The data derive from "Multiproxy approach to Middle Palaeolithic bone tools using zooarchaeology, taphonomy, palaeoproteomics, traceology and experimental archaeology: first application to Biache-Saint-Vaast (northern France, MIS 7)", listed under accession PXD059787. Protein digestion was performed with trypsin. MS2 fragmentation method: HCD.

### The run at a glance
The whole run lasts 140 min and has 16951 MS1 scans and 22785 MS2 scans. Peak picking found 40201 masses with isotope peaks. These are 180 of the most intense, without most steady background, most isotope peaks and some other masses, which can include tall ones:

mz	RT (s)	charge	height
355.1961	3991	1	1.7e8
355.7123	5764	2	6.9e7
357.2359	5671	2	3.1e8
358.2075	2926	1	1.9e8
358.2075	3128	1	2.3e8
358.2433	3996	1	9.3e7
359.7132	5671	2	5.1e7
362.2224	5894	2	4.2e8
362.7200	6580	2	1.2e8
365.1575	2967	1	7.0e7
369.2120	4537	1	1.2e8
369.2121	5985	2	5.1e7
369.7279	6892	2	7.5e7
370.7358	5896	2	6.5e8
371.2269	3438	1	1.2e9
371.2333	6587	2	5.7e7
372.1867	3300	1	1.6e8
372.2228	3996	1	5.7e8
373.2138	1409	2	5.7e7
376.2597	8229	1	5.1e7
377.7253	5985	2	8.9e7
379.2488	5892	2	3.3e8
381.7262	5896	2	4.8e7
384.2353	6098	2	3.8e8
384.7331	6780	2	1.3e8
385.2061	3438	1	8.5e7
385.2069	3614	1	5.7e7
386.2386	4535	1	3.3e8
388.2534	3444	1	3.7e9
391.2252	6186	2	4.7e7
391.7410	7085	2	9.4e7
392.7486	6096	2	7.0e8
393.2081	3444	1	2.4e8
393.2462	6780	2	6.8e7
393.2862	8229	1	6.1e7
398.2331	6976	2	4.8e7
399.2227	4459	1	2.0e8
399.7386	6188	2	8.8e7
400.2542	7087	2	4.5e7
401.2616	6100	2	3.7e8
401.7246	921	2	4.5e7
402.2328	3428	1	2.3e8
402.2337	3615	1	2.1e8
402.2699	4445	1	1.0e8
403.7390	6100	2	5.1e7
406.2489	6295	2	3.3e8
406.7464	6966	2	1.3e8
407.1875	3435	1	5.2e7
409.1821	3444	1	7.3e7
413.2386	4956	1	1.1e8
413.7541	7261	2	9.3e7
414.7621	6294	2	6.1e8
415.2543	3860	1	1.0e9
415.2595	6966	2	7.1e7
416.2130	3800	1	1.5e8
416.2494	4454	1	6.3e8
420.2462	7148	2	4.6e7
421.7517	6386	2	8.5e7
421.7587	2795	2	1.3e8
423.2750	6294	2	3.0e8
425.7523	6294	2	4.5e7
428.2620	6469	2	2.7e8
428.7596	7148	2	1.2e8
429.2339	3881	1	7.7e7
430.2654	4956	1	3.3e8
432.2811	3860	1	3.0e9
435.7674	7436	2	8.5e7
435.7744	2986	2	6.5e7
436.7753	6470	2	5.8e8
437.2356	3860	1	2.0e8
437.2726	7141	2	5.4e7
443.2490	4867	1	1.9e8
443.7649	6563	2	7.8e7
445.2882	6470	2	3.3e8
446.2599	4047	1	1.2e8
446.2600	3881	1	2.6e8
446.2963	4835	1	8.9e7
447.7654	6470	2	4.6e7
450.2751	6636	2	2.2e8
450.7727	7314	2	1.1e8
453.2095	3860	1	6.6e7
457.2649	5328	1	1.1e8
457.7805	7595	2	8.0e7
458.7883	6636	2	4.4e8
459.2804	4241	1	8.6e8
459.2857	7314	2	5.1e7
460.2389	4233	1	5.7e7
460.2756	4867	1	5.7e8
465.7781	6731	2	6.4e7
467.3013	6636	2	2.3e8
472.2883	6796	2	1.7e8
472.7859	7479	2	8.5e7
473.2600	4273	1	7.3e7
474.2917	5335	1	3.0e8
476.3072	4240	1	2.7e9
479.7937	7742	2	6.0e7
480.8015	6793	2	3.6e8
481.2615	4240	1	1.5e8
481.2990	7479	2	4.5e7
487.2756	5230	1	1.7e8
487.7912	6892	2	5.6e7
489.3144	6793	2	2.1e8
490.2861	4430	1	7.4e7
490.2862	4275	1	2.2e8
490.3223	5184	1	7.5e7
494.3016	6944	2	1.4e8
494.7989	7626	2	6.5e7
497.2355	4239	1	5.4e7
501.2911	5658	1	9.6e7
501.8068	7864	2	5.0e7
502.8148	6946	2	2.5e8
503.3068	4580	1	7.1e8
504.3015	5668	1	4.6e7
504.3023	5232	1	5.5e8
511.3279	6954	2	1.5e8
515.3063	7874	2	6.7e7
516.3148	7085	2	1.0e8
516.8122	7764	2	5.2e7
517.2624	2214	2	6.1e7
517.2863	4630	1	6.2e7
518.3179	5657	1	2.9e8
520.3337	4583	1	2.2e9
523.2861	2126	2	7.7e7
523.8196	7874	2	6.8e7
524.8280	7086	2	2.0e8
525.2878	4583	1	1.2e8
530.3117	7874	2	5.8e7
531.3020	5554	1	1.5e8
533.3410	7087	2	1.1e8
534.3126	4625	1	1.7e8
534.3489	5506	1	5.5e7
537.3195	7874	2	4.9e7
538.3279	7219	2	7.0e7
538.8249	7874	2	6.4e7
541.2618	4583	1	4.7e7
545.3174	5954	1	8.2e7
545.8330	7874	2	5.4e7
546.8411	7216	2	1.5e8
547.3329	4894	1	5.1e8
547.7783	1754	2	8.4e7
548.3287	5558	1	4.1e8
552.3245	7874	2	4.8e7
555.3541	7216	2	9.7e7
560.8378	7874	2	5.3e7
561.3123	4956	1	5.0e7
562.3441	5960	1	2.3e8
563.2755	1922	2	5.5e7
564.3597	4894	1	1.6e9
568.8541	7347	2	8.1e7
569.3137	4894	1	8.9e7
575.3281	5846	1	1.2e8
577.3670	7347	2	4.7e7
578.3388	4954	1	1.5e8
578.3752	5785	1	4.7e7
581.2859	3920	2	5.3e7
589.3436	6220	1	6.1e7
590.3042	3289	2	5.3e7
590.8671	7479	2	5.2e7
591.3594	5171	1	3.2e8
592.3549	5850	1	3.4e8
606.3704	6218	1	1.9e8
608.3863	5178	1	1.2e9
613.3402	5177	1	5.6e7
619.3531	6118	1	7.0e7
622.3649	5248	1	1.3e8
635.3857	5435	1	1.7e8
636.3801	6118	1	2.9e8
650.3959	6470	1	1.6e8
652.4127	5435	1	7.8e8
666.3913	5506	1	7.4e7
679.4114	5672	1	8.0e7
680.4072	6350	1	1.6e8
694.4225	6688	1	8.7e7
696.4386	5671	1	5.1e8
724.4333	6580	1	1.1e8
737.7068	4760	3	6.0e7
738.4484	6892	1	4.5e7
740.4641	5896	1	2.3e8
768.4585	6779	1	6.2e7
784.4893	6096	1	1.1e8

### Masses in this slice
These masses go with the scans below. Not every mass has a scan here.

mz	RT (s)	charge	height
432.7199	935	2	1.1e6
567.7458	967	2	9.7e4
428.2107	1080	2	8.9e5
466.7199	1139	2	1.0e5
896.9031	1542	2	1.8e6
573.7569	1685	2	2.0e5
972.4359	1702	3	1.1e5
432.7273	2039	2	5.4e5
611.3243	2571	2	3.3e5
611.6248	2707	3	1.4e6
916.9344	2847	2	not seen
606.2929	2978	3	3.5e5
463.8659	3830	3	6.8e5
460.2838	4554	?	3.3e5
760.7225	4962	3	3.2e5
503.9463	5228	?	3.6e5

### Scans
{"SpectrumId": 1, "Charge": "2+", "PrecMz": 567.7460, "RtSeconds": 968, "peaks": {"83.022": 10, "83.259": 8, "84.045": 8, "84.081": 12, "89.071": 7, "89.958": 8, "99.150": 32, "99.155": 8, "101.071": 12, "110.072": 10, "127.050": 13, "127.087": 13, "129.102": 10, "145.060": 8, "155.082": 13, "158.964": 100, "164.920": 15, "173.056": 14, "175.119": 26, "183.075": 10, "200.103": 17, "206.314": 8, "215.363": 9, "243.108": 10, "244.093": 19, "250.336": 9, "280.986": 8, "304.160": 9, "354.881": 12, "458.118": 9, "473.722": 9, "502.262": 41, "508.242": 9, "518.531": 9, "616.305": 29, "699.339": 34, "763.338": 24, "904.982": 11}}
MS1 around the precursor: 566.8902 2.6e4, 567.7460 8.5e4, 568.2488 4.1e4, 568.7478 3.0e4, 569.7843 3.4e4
Candidate sequences:
* GDAQM[+15.9949]NPTER	very high, 99%
Labelled peaks:
- 84.045: imm. E-H2O
- 101.071: imm. Q
- 145.060: a2
- 173.056: b2
- 175.119: y1
- 244.093: b3
- 304.160: y2
- 502.262: y4
- 616.305: y5
- 699.339: y6-CH4SO
- 763.338: y6

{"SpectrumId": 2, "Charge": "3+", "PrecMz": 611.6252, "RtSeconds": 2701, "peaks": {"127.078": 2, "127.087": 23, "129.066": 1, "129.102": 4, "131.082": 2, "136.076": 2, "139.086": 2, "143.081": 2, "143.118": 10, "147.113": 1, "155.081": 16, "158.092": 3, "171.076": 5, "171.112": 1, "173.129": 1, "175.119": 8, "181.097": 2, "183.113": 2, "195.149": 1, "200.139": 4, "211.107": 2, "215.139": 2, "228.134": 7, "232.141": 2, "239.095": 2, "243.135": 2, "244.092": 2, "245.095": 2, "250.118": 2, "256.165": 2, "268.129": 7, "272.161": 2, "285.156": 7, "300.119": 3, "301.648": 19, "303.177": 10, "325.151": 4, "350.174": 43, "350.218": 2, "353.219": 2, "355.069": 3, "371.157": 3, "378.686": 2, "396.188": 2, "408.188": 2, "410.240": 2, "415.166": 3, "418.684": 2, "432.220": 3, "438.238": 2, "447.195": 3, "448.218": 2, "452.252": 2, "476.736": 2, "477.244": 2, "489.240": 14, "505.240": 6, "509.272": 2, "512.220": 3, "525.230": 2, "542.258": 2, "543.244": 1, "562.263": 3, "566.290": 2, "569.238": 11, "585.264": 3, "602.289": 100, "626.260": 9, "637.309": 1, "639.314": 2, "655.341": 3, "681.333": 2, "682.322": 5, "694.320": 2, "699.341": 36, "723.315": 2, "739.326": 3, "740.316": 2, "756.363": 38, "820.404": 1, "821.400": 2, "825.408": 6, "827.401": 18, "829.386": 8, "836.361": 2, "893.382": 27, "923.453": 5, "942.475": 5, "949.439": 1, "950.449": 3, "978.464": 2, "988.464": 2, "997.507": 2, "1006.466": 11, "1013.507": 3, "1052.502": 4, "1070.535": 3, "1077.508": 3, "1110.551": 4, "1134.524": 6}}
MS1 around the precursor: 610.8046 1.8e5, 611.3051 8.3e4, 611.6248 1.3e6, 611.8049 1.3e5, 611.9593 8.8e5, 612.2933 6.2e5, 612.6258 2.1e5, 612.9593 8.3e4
Candidate sequences:
* GPP[+15.9949]GPM[+15.9949]GPP[+15.9949]GLAGPP[+15.9949]GEAGR	low, 50%
* GPP[+15.9949]GP[+15.9949]MGPP[+15.9949]GLAGPP[+15.9949]GEAGR	very low, 20%
* none of these	very low, 30%
Labelled peaks under the best match:
- 127.087: a2
- 129.066: internal-AG
- 143.081: internal-P[+15.9949]G-CO
- 143.118: internal-GL-CO
- 155.081: b2
- 158.092: y1-NH3
- 171.076: internal-P[+15.9949]G
- 171.112: internal-GL
- 175.119: y1
- 183.113: internal-PP[+15.9949]-CO
- 211.107: internal-PP[+15.9949]
- 232.141: y2
- 245.095: internal-PM[+15.9949]
- 250.118: b3-H2O
- 268.129: b3
- 300.119: internal-P[+15.9949]GE
- 301.648: y6²⁺
- 303.177: y3
- 325.151: b4
- 350.174: y7²⁺
- 371.157: internal-P[+15.9949]GEA
- 378.686: y8²⁺
- 415.166: internal-P[+15.9949]GPM[+15.9949]
- 432.220: y4
- 452.252: internal-PP[+15.9949]GLA
- 489.240: y5
- 505.240: b6-CH4SO
- 509.272: internal-PP[+15.9949]GLAG
- 512.220: internal-PP[+15.9949]GPM[+15.9949]
- 525.230: internal-PP[+15.9949]GEAG
- 562.263: b7-CH4SO
- 569.238: b6
- 585.264: y6-NH3
- 602.289: y6
- 626.260: b7
- 681.333: y7-H2O
- 682.322: y7-NH3
- 699.341: y7
- 723.315: b8
- 756.363: y8
- 827.401: y9
- 829.386: b10-CH4SO
- 836.361: b9
- 893.382: b10
- 923.453: y10-NH3
- 978.464: a11
- 988.464: b11-H2O
- 997.507: y11
- 1006.466: b11
- 1013.507: b12-CH4SO
- 1077.508: b12
- 1110.551: y12
- 1134.524: b13

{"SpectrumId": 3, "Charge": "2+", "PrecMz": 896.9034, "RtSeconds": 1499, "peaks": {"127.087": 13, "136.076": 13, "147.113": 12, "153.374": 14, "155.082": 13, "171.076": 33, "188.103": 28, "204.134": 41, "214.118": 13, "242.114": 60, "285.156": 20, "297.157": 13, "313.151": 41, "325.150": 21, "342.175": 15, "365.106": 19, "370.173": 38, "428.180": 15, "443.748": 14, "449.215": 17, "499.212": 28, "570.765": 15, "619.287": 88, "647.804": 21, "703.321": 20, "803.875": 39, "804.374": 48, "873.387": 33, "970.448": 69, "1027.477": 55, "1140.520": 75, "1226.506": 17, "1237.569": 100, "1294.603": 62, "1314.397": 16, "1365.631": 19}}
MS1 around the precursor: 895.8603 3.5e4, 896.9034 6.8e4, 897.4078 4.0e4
Candidate sequences:
* GEP[+15.9949]GAAGPP[+15.9949]GPP[+15.9949]GPSGEEGK	moderate, 70%
* none of these	very low, 30%
Labelled peaks:
- 127.087: internal-GP-CO
- 147.113: y1
- 155.082: internal-GP
- 171.076: internal-P[+15.9949]G
- 204.134: y2
- 242.114: internal-P[+15.9949]GA
- 297.157: internal-AAGP
- 313.151: internal-P[+15.9949]GAA
- 325.150: internal-GPP[+15.9949]G
- 370.173: internal-P[+15.9949]GAAG
- 428.180: b5
- 499.212: b6
- 570.765: y12²⁺
- 619.287: y13²⁺
- 647.804: y14²⁺
- 703.321: y7
- 803.875: y18²⁺
- 804.374: y18²⁺ iso1
- 873.387: y9
- 970.448: y10
- 1027.477: y11
- 1140.520: y12
- 1237.569: y13
- 1294.603: y14
- 1365.631: y15

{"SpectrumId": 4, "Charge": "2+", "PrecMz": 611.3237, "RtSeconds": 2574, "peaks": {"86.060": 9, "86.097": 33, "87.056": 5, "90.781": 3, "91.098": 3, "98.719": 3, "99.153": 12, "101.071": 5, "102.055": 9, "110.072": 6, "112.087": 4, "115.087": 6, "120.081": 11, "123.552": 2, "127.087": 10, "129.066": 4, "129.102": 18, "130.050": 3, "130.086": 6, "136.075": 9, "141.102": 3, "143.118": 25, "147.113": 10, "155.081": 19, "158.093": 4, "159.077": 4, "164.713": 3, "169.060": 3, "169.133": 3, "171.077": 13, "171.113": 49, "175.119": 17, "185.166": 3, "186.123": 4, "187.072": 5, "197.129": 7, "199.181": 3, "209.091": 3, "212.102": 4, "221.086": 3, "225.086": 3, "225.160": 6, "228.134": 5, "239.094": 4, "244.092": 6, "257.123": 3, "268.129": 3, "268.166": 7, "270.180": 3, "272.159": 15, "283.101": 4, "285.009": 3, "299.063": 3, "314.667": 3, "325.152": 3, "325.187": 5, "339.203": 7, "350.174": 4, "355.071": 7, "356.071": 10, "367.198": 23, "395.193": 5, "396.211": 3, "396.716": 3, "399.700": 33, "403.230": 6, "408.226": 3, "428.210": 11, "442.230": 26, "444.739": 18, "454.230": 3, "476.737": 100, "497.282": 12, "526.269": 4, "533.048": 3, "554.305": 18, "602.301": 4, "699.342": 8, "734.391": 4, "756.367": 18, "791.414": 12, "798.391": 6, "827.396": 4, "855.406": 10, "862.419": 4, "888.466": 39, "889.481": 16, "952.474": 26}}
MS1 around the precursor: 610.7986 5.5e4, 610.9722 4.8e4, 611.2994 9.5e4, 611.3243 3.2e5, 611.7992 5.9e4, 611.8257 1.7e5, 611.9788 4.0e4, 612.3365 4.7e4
Candidate sequences:
* VAVPGPM[+15.9949]GPAGPR	high, 85%
* VAVPGP[+15.9949]MGPAGPR	very low, 15%
Labelled peaks under the best match:
- 112.087: imm. R-NH3
- 143.118: a2
- 158.093: y1-NH3
- 171.113: b2
- 175.119: y1
- 268.166: internal-AVP
- 270.180: b3
- 325.187: internal-AVPG
- 396.211: y9-CH4SO²⁺
- 396.716: y9-CH4SO²⁺ iso1
- 399.700: y8²⁺
- 428.210: y9²⁺
- 444.739: y10-CH4SO²⁺
- 476.737: y10²⁺
- 497.282: y5
- 526.269: y11²⁺
- 554.305: y6
- 734.391: y8-CH4SO
- 791.414: y9-CH4SO
- 798.391: y8
- 855.406: y9
- 888.466: y10-CH4SO
- 952.474: y10

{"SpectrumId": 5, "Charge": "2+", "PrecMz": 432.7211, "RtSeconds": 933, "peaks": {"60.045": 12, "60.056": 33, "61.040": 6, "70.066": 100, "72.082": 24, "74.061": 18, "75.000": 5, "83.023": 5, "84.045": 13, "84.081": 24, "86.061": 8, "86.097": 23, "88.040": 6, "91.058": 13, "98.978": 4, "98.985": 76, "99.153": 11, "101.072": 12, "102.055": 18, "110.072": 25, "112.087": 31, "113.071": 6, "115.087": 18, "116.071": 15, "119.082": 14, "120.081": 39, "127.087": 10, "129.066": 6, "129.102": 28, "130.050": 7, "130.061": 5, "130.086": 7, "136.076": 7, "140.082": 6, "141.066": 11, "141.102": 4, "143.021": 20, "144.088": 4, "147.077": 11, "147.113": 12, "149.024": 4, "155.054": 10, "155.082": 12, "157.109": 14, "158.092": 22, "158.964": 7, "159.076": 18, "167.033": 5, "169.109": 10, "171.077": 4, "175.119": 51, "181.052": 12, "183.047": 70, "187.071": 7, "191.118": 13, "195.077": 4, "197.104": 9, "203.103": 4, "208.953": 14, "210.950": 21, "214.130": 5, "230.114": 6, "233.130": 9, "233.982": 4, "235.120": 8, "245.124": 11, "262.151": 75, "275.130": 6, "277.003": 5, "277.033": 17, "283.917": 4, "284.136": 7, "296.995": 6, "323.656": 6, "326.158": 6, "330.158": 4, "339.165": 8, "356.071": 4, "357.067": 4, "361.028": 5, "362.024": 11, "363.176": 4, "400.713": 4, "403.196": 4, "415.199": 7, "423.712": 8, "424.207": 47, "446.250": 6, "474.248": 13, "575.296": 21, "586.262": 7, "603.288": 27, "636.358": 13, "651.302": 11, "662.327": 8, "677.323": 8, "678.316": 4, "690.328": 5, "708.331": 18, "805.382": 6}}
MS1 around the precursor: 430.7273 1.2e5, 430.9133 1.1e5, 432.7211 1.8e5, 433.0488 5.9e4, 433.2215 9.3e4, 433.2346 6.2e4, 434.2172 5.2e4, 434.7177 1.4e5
Candidate sequences:
* RGPYESR	very high, 98%
Labelled peaks:
- 60.045: imm. S
- 70.066: imm. P
- 84.045: imm. E-H2O
- 102.055: imm. E
- 112.087: imm. R-NH3
- 136.076: imm. Y
- 157.109: y1-H2O
- 158.092: y1-NH3
- 175.119: y1
- 197.104: b2-NH3
- 214.130: b2
- 245.124: y2-NH3
- 262.151: y2
- 326.158: y5²⁺
- 423.712: parent-H2O²⁺
- 424.207: parent-NH3²⁺
- 446.250: a4
- 474.248: b4
- 575.296: a5
- 586.262: b5-NH3
- 603.288: b5
- 708.331: y6

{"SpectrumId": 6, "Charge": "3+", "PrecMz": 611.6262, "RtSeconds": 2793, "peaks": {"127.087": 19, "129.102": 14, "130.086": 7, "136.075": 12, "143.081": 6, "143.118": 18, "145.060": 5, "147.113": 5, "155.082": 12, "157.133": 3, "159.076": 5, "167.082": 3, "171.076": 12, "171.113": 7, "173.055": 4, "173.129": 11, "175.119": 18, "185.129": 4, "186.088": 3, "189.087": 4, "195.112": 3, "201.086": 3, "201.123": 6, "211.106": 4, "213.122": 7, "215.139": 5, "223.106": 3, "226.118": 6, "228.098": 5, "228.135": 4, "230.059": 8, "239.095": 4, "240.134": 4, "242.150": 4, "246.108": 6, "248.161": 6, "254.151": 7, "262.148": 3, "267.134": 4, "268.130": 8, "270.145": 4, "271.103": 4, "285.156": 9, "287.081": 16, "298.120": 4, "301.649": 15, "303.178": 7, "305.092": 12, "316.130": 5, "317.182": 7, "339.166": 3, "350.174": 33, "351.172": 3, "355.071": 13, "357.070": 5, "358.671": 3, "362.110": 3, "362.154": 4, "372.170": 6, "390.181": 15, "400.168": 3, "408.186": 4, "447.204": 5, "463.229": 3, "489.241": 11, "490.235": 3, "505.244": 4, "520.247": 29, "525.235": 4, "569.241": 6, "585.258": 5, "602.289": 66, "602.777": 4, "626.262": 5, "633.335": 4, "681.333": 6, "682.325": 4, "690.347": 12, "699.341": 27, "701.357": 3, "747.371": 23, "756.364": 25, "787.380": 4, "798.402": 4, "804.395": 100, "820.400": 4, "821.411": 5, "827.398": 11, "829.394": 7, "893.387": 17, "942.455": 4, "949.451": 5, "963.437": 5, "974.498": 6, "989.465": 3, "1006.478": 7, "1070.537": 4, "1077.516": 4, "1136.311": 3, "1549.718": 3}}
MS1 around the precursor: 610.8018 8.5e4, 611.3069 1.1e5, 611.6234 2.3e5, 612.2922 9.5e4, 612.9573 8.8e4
Candidate sequences:
* GPP[+15.9949]GPM[+15.9949]GPP[+15.9949]GLAGPP[+15.9949]GEAGR	low, 45%
* GPP[+15.9949]GP[+15.9949]MGPP[+15.9949]GLAGPP[+15.9949]GEAGR	very low, 15%
* none of these	low, 40%
Labelled peaks under the best match:
- 127.087: a2
- 155.082: b2
- 175.119: y1
- 226.118: internal-AGP
- 240.134: a3
- 242.150: internal-GLA
- 268.130: b3
- 301.649: y6²⁺
- 303.178: y3
- 339.166: internal-AGPP[+15.9949]
- 350.174: y7²⁺
- 489.241: y5
- 505.244: b6-CH4SO
- 569.241: b6
- 585.258: y6-NH3
- 602.289: y6
- 626.262: b7
- 681.333: y7-H2O
- 682.325: y7-NH3
- 699.341: y7
- 756.364: y8
- 827.398: y9
- 893.387: b10
- 1006.478: b11
- 1077.516: b12

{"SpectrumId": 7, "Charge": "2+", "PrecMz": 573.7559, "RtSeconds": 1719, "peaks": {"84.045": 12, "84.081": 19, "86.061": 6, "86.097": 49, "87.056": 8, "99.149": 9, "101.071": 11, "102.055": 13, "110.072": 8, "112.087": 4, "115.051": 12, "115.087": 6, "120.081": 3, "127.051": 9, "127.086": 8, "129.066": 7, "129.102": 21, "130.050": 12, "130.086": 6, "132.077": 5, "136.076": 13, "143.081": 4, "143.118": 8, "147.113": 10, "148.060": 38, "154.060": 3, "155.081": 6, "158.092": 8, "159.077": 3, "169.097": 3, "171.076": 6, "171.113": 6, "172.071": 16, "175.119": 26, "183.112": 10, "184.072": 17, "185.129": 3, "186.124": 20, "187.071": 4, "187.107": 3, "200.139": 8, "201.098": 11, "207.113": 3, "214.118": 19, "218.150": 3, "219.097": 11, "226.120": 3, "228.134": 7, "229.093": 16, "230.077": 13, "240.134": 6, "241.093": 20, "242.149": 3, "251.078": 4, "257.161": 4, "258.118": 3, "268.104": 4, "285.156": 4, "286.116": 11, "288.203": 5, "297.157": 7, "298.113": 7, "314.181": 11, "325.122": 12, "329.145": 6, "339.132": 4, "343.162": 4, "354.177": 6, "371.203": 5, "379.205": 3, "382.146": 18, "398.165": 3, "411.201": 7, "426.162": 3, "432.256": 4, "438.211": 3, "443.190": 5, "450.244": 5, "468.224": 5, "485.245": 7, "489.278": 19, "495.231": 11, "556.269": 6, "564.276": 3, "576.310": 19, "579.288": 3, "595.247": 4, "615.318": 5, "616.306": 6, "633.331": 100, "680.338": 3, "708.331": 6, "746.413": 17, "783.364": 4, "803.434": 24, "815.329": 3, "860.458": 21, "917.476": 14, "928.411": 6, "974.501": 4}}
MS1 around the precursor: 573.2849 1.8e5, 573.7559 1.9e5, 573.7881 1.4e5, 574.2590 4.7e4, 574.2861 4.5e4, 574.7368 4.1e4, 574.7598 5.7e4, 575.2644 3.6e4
Candidate sequences:
* IAGHAEEYGAE	high, 90%
Labelled peaks:
- 84.045: imm. E-H2O
- 86.097: imm. L/I
- 102.055: imm. E
- 110.072: imm. H
- 130.050: y1-H2O
- 136.076: imm. Y
- 148.060: y1
- 185.129: b2
- 219.097: y2
- 242.149: b3
- 379.205: b4
- 450.244: b5
- 579.288: b6
- 680.338: a7
- 708.331: b7
- 928.411: b9

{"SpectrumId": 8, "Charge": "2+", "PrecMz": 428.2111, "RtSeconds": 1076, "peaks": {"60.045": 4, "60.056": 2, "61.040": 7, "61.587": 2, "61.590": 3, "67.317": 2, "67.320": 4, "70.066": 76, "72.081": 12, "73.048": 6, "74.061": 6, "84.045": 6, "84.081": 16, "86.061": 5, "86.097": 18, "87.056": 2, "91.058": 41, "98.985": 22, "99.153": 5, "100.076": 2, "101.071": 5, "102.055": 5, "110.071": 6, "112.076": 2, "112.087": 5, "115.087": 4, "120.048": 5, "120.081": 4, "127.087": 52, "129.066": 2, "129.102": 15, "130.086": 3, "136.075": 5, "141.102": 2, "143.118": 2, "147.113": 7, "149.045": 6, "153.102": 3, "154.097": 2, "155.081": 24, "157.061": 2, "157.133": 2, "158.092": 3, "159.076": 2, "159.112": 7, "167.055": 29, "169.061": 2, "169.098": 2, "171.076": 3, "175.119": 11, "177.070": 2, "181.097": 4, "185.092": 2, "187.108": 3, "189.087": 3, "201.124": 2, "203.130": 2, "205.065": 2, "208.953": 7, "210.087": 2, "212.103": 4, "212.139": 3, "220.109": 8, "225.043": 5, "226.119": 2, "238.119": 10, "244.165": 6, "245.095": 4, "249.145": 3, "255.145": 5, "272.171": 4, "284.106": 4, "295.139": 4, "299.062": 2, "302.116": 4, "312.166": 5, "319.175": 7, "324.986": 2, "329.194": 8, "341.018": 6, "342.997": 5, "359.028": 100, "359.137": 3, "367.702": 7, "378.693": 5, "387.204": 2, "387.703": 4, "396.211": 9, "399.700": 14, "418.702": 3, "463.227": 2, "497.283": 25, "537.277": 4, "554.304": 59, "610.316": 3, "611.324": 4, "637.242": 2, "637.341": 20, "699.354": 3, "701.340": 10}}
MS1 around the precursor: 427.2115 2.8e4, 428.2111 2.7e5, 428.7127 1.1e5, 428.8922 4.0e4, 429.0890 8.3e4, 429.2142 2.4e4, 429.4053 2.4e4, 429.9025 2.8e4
Against scan 4, the neutral mass is about 366.23 Da lighter. Recurring here: scan 4's y1, y5, y6 and y8²⁺.
Candidate sequences:
* GPM[+15.9949]GPAGPR	very high, 99%
Labelled peaks:
- 70.066: imm. P
- 112.087: imm. R-NH3
- 127.087: a2
- 155.081: b2
- 158.092: y1-NH3
- 175.119: y1
- 226.119: internal-GPA
- 238.119: b3-CH4SO
- 249.145: y5²⁺
- 255.145: y2-NH3
- 272.171: y2
- 284.106: b3-H2O
- 295.139: b4-CH4SO
- 302.116: b3
- 312.166: y3-NH3
- 329.194: y3
- 359.137: b4
- 367.702: y8-CH4SO²⁺
- 396.211: parent-CH4SO²⁺
- 399.700: y8²⁺
- 463.227: b6-CH4SO
- 497.283: y5
- 537.277: y6-NH3
- 554.304: y6
- 637.341: y7-CH4SO
- 701.340: y7

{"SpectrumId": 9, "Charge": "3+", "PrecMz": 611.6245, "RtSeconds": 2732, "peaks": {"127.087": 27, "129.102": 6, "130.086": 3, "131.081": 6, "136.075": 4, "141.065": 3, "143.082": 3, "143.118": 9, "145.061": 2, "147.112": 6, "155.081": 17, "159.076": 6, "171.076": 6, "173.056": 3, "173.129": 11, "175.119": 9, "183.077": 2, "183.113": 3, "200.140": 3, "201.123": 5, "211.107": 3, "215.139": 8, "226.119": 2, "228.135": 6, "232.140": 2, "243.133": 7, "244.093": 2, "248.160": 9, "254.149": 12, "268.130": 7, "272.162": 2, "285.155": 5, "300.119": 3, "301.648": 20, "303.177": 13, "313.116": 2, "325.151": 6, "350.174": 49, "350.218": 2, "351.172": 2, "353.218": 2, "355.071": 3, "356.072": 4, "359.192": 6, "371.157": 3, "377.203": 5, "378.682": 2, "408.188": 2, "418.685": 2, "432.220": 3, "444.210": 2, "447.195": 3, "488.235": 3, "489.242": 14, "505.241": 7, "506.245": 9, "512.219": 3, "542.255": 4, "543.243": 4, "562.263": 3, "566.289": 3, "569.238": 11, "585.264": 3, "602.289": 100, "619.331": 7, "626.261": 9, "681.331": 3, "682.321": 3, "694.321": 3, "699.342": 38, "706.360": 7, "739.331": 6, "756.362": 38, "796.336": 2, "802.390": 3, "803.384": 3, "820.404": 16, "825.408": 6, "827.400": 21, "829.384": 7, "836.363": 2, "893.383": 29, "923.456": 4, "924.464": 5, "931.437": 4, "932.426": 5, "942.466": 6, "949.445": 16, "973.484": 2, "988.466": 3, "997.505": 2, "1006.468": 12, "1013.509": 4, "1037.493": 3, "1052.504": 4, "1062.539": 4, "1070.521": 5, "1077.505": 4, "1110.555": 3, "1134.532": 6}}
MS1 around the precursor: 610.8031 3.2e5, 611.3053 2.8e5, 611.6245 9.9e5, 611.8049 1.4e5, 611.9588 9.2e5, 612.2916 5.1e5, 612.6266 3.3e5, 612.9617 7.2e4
Candidate sequences:
* GPP[+15.9949]GPM[+15.9949]GPP[+15.9949]GLAGPP[+15.9949]GEAGR	low, 50%
* GPP[+15.9949]GP[+15.9949]MGPP[+15.9949]GLAGPP[+15.9949]GEAGR	very low, 20%
* none of these	very low, 30%
Labelled peaks under the best match:
- 127.087: a2
- 143.082: internal-P[+15.9949]G-CO
- 155.081: b2
- 171.076: internal-P[+15.9949]G
- 175.119: y1
- 183.113: internal-PP[+15.9949]-CO
- 211.107: internal-PP[+15.9949]
- 226.119: internal-AGP
- 232.140: y2
- 268.130: b3
- 300.119: internal-P[+15.9949]GE
- 301.648: y6²⁺
- 303.177: y3
- 325.151: b4
- 350.174: y7²⁺
- 371.157: internal-P[+15.9949]GEA
- 378.682: y8²⁺
- 432.220: y4
- 489.242: y5
- 505.241: b6-CH4SO
- 512.219: internal-PP[+15.9949]GPM[+15.9949]
- 562.263: b7-CH4SO
- 569.238: b6
- 585.264: y6-NH3
- 602.289: y6
- 626.261: b7
- 681.331: y7-H2O
- 682.321: y7-NH3
- 699.342: y7
- 739.331: y8-NH3
- 756.362: y8
- 827.400: y9
- 829.384: b10-CH4SO
- 836.363: b9
- 893.383: b10
- 923.456: y10-NH3
- 942.466: b11-CH4SO
- 997.505: y11
- 1006.468: b11
- 1013.509: b12-CH4SO
- 1070.521: b13-CH4SO
- 1077.505: b12
- 1110.555: y12
- 1134.532: b13

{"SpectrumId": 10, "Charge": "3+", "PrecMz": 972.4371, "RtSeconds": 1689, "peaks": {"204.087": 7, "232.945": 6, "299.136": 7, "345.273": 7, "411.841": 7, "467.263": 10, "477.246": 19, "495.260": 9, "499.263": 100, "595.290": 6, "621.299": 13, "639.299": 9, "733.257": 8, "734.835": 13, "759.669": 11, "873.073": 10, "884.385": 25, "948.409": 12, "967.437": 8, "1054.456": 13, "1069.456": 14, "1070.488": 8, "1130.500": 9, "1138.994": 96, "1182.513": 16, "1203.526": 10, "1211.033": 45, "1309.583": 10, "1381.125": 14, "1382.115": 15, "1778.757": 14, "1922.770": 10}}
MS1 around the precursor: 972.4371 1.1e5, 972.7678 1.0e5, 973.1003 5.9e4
Candidate sequences:
* GPSGPVGSP[+15.9949]GPNGAP[+15.9949]GEAGRDGNP[+15.9949]GNDGPP[+15.9949]GR	very low, 35%
* none of these	moderate, 65%
Labelled peaks:
- 299.136: b4
- 467.263: a6
- 477.246: b6-H2O
- 495.260: b6
- 499.263: y5
- 621.299: b8-H2O
- 639.299: b8
- 734.835: y15²⁺
- 884.385: y18²⁺
- 948.409: y20²⁺
- 1069.456: y11
- 1130.500: b14-H2O
- 1138.994: y24²⁺
- 1182.513: y25²⁺
- 1211.033: y26²⁺
- 1381.125: y30²⁺

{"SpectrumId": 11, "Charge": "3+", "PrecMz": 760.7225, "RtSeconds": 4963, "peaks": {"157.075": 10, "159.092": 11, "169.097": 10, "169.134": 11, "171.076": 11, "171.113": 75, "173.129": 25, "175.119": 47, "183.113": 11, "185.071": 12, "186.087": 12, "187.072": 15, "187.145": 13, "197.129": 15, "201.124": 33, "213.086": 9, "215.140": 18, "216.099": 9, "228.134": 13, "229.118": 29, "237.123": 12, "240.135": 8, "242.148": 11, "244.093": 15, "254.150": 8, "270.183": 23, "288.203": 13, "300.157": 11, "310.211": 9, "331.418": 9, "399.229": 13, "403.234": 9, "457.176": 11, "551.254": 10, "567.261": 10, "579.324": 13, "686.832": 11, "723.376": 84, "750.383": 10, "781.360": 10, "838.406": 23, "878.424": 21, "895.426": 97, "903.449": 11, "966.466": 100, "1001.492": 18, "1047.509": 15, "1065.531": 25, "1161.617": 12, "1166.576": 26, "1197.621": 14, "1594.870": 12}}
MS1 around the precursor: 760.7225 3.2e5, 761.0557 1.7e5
Candidate sequences:
* AVVEGGSSGSGLLTVAGDGSYQLR	very high, 99%
Labelled peaks:
- 171.113: b2
- 173.129: internal-TV-CO
- 175.119: y1
- 183.113: internal-TV-H2O
- 187.072: internal-EG
- 187.145: internal-LT-CO
- 197.129: internal-LT-H2O
- 201.124: internal-TV
- 215.140: internal-LT
- 228.134: internal-VAG
- 229.118: internal-VE
- 242.148: internal-QL
- 244.093: internal-EGG
- 270.183: b3
- 288.203: y2
- 399.229: b4
- 579.324: y4
- 723.376: y6
- 838.406: y7
- 895.426: y8
- 966.466: y9
- 1001.492: b12
- 1047.509: y10-H2O
- 1065.531: y10
- 1166.576: y11
- 1197.621: b14-H2O

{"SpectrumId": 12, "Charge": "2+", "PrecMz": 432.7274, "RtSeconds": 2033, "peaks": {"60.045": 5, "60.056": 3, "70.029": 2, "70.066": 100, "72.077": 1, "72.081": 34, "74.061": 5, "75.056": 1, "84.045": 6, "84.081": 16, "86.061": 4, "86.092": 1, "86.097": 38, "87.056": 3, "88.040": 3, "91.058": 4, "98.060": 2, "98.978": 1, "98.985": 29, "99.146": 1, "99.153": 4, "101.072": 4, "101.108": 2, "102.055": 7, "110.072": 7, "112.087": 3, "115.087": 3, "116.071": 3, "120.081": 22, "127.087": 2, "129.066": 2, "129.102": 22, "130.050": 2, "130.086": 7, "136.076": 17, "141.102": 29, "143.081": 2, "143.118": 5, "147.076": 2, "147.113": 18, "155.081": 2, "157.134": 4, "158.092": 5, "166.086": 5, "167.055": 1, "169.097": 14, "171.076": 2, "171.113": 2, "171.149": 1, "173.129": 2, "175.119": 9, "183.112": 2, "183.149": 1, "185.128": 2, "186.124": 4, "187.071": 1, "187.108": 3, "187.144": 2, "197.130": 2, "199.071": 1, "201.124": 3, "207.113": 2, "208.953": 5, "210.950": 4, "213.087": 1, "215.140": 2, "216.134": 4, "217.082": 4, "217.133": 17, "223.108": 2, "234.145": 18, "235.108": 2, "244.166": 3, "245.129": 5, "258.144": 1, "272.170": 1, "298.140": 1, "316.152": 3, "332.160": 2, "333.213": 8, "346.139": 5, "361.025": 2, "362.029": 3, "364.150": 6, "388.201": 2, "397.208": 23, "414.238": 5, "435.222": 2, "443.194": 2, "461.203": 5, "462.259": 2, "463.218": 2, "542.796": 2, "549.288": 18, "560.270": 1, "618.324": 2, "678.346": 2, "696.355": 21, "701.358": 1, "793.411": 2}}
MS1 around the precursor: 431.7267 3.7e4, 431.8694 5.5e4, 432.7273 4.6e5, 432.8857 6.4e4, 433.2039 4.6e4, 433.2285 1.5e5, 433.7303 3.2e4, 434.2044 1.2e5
Candidate sequences:
* APFSEVSK	very high, 99%
Labelled peaks:
- 60.045: imm. S
- 70.066: imm. P
- 72.081: imm. V
- 84.045: imm. E-H2O
- 84.081: imm. K-NH3
- 101.108: imm. K
- 102.055: imm. E
- 120.081: imm. F
- 129.102: y1-H2O
- 130.086: y1-NH3
- 141.102: a2
- 147.113: y1
- 169.097: b2
- 187.108: internal-VS
- 199.071: internal-SE-H2O
- 207.113: internal-FS-CO
- 216.134: y2-H2O
- 217.082: internal-SE
- 217.133: internal-PF-CO
- 234.145: y2
- 235.108: internal-FS
- 245.129: internal-PF
- 298.140: internal-SEV-H2O
- 316.152: internal-SEV
- 332.160: internal-PFS
- 333.213: y3
- 346.139: internal-FSE-H2O
- 364.150: internal-FSE
- 388.201: y7-H2O²⁺
- 397.208: y7²⁺
- 461.203: internal-PFSE
- 462.259: y4
- 463.218: internal-FSEV
- 549.288: y5
- 560.270: internal-PFSEV
- 678.346: y6-H2O
- 696.355: y6
- 793.411: y7

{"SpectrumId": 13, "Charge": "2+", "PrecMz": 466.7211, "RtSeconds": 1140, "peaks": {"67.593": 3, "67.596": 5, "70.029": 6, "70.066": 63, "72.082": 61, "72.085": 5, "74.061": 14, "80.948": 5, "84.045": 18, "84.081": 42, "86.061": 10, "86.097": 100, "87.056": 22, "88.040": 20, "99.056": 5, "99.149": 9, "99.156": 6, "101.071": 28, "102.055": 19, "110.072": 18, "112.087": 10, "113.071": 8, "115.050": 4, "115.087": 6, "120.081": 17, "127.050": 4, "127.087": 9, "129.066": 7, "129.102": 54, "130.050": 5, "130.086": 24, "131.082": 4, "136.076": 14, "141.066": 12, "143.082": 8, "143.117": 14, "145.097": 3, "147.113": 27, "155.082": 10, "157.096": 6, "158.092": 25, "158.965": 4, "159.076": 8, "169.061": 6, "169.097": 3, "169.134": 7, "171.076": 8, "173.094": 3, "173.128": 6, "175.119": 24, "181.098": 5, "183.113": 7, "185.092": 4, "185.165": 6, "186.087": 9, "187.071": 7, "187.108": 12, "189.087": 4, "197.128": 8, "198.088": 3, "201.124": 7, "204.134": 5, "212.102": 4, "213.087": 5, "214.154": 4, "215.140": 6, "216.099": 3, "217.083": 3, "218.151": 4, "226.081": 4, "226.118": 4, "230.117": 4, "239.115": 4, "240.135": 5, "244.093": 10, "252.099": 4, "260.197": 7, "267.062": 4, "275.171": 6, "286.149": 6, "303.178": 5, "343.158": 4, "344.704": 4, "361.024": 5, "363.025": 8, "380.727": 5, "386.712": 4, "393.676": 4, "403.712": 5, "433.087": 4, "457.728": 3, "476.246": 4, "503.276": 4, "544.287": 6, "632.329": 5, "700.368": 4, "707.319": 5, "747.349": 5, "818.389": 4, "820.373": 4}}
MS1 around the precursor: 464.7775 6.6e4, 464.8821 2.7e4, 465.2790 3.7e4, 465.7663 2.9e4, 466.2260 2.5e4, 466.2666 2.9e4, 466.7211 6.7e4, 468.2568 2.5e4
Candidate sequences:
* NADENELK	very high, 99%
Labelled peaks:
- 84.045: imm. E-H2O
- 84.081: imm. K-NH3
- 86.097: imm. L/I
- 87.056: a1
- 88.040: imm. D
- 102.055: imm. E
- 129.102: y1-H2O
- 130.086: y1-NH3
- 147.113: y1
- 158.092: a2
- 169.061: b2-NH3
- 186.087: b2
- 260.197: y2
- 632.329: y5
- 747.349: y6
- 818.389: y7

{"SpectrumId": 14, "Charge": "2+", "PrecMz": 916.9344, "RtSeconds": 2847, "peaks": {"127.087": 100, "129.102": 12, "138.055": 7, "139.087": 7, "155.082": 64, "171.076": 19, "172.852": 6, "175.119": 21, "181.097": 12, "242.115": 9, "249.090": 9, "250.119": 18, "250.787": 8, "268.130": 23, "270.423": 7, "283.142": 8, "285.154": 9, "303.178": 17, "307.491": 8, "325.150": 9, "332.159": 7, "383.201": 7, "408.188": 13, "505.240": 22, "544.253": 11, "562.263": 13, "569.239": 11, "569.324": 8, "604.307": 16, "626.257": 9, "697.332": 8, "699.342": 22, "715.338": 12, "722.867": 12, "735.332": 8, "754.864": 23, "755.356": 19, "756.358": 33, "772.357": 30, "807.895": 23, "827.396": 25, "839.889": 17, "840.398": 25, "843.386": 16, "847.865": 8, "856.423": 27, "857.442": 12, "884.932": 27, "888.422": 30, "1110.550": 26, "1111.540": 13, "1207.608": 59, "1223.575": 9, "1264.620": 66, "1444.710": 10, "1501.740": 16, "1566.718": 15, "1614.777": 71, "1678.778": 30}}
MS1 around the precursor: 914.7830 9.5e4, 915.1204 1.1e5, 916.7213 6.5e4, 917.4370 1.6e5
Candidate sequences:
* GPP[+15.9949]GPM[+15.9949]GPP[+15.9949]GLAGPP[+15.9949]GEAGR	low, 45%
* GPP[+15.9949]GP[+15.9949]MGPP[+15.9949]GLAGPP[+15.9949]GEAGR	very low, 20%
* none of these	very low, 35%
Labelled peaks under the best match:
- 127.087: a2
- 155.082: b2
- 171.076: internal-P[+15.9949]G
- 175.119: y1
- 250.119: b3-H2O
- 268.130: b3
- 303.178: y3
- 325.150: b4
- 505.240: b6-CH4SO
- 562.263: b7-CH4SO
- 569.239: b6
- 604.307: y13²⁺
- 626.257: b7
- 697.332: y15-H2O²⁺
- 699.342: y7
- 722.867: y16-CH4SO²⁺
- 754.864: y16²⁺
- 756.358: y8
- 772.357: b9-CH4SO
- 807.895: y18-CH4SO²⁺
- 827.396: y9
- 839.889: y18²⁺
- 856.423: y19-CH4SO²⁺
- 884.932: parent-CH4SO²⁺
- 888.422: y19²⁺
- 1110.550: y12
- 1207.608: y13
- 1264.620: y14
- 1444.710: y16-CH4SO
- 1501.740: y17-CH4SO
- 1614.777: y18-CH4SO
- 1678.778: y18

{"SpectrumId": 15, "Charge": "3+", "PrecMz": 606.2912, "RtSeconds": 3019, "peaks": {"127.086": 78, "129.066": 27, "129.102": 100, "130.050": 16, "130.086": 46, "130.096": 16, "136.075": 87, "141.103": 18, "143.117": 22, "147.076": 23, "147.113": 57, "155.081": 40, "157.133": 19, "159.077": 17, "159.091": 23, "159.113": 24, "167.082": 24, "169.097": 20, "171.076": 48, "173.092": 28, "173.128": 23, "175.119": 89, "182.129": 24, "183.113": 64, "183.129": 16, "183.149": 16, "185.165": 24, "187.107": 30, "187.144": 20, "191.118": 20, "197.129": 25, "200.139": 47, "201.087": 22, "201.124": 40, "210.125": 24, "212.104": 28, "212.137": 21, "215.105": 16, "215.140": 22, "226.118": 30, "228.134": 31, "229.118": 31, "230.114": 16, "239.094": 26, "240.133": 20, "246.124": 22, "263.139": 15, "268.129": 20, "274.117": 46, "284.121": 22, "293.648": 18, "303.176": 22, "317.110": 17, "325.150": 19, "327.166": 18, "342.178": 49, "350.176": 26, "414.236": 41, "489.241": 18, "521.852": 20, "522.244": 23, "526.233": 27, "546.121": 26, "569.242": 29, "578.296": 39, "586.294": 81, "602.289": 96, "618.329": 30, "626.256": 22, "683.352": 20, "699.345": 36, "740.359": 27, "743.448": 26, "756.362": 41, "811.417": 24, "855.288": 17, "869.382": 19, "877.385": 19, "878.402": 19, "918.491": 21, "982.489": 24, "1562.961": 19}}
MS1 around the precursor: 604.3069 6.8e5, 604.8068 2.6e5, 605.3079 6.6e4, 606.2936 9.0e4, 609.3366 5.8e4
Candidate sequences:
* GPP[+15.9949]GPM[+15.9949]GPPGLAGPP[+15.9949]GEAGR	very low, 25%
* GPP[+15.9949]GPMGPP[+15.9949]GLAGPP[+15.9949]GEAGR	very low, 15%
* GPP[+15.9949]GP[+15.9949]MGPPGLAGPP[+15.9949]GEAGR	very low, 15%
* none of these	low, 45%
Labelled peaks under the best match:
- 127.086: a2
- 155.081: b2
- 175.119: y1
- 226.118: internal-AGP
- 240.133: a3
- 268.129: b3
- 303.176: y3
- 325.150: b4
- 350.176: y7²⁺
- 489.241: y5
- 569.242: b6
- 602.289: y6
- 626.256: b7
- 699.345: y7
- 756.362: y8
- 877.385: b10

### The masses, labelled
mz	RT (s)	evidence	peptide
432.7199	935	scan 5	RGPYESR
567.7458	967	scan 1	GDAQM[+15.9949]NPTER
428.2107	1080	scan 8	GPM[+15.9949]GPAGPR
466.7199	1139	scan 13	NADENELK
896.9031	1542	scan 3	GEP[+15.9949]GAAGPP[+15.9949]GPP[+15.9949]GPSGEEGK (uncertain)
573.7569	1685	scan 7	IAGHAEEYGAE
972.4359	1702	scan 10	GPSGPVGSP[+15.9949]GPNGAP[+15.9949]GEAGRDGNP[+15.9949]GNDGPP[+15.9949]GR (only a guess)
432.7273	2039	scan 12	APFSEVSK
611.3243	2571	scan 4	VAVPGPM[+15.9949]GPAGPR (site uncertain)
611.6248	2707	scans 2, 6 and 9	GPP[+15.9949]GPM[+15.9949]GPP[+15.9949]GLAGPP[+15.9949]GEAGR (uncertain)
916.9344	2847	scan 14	GPP[+15.9949]GPM[+15.9949]GPP[+15.9949]GLAGPP[+15.9949]GEAGR (only a guess)
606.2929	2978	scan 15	GPP[+15.9949]GPM[+15.9949]GPPGLAGPP[+15.9949]GEAGR (only a guess)
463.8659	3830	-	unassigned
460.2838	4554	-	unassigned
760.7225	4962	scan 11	AVVEGGSSGSGLLTVAGDGSYQLR
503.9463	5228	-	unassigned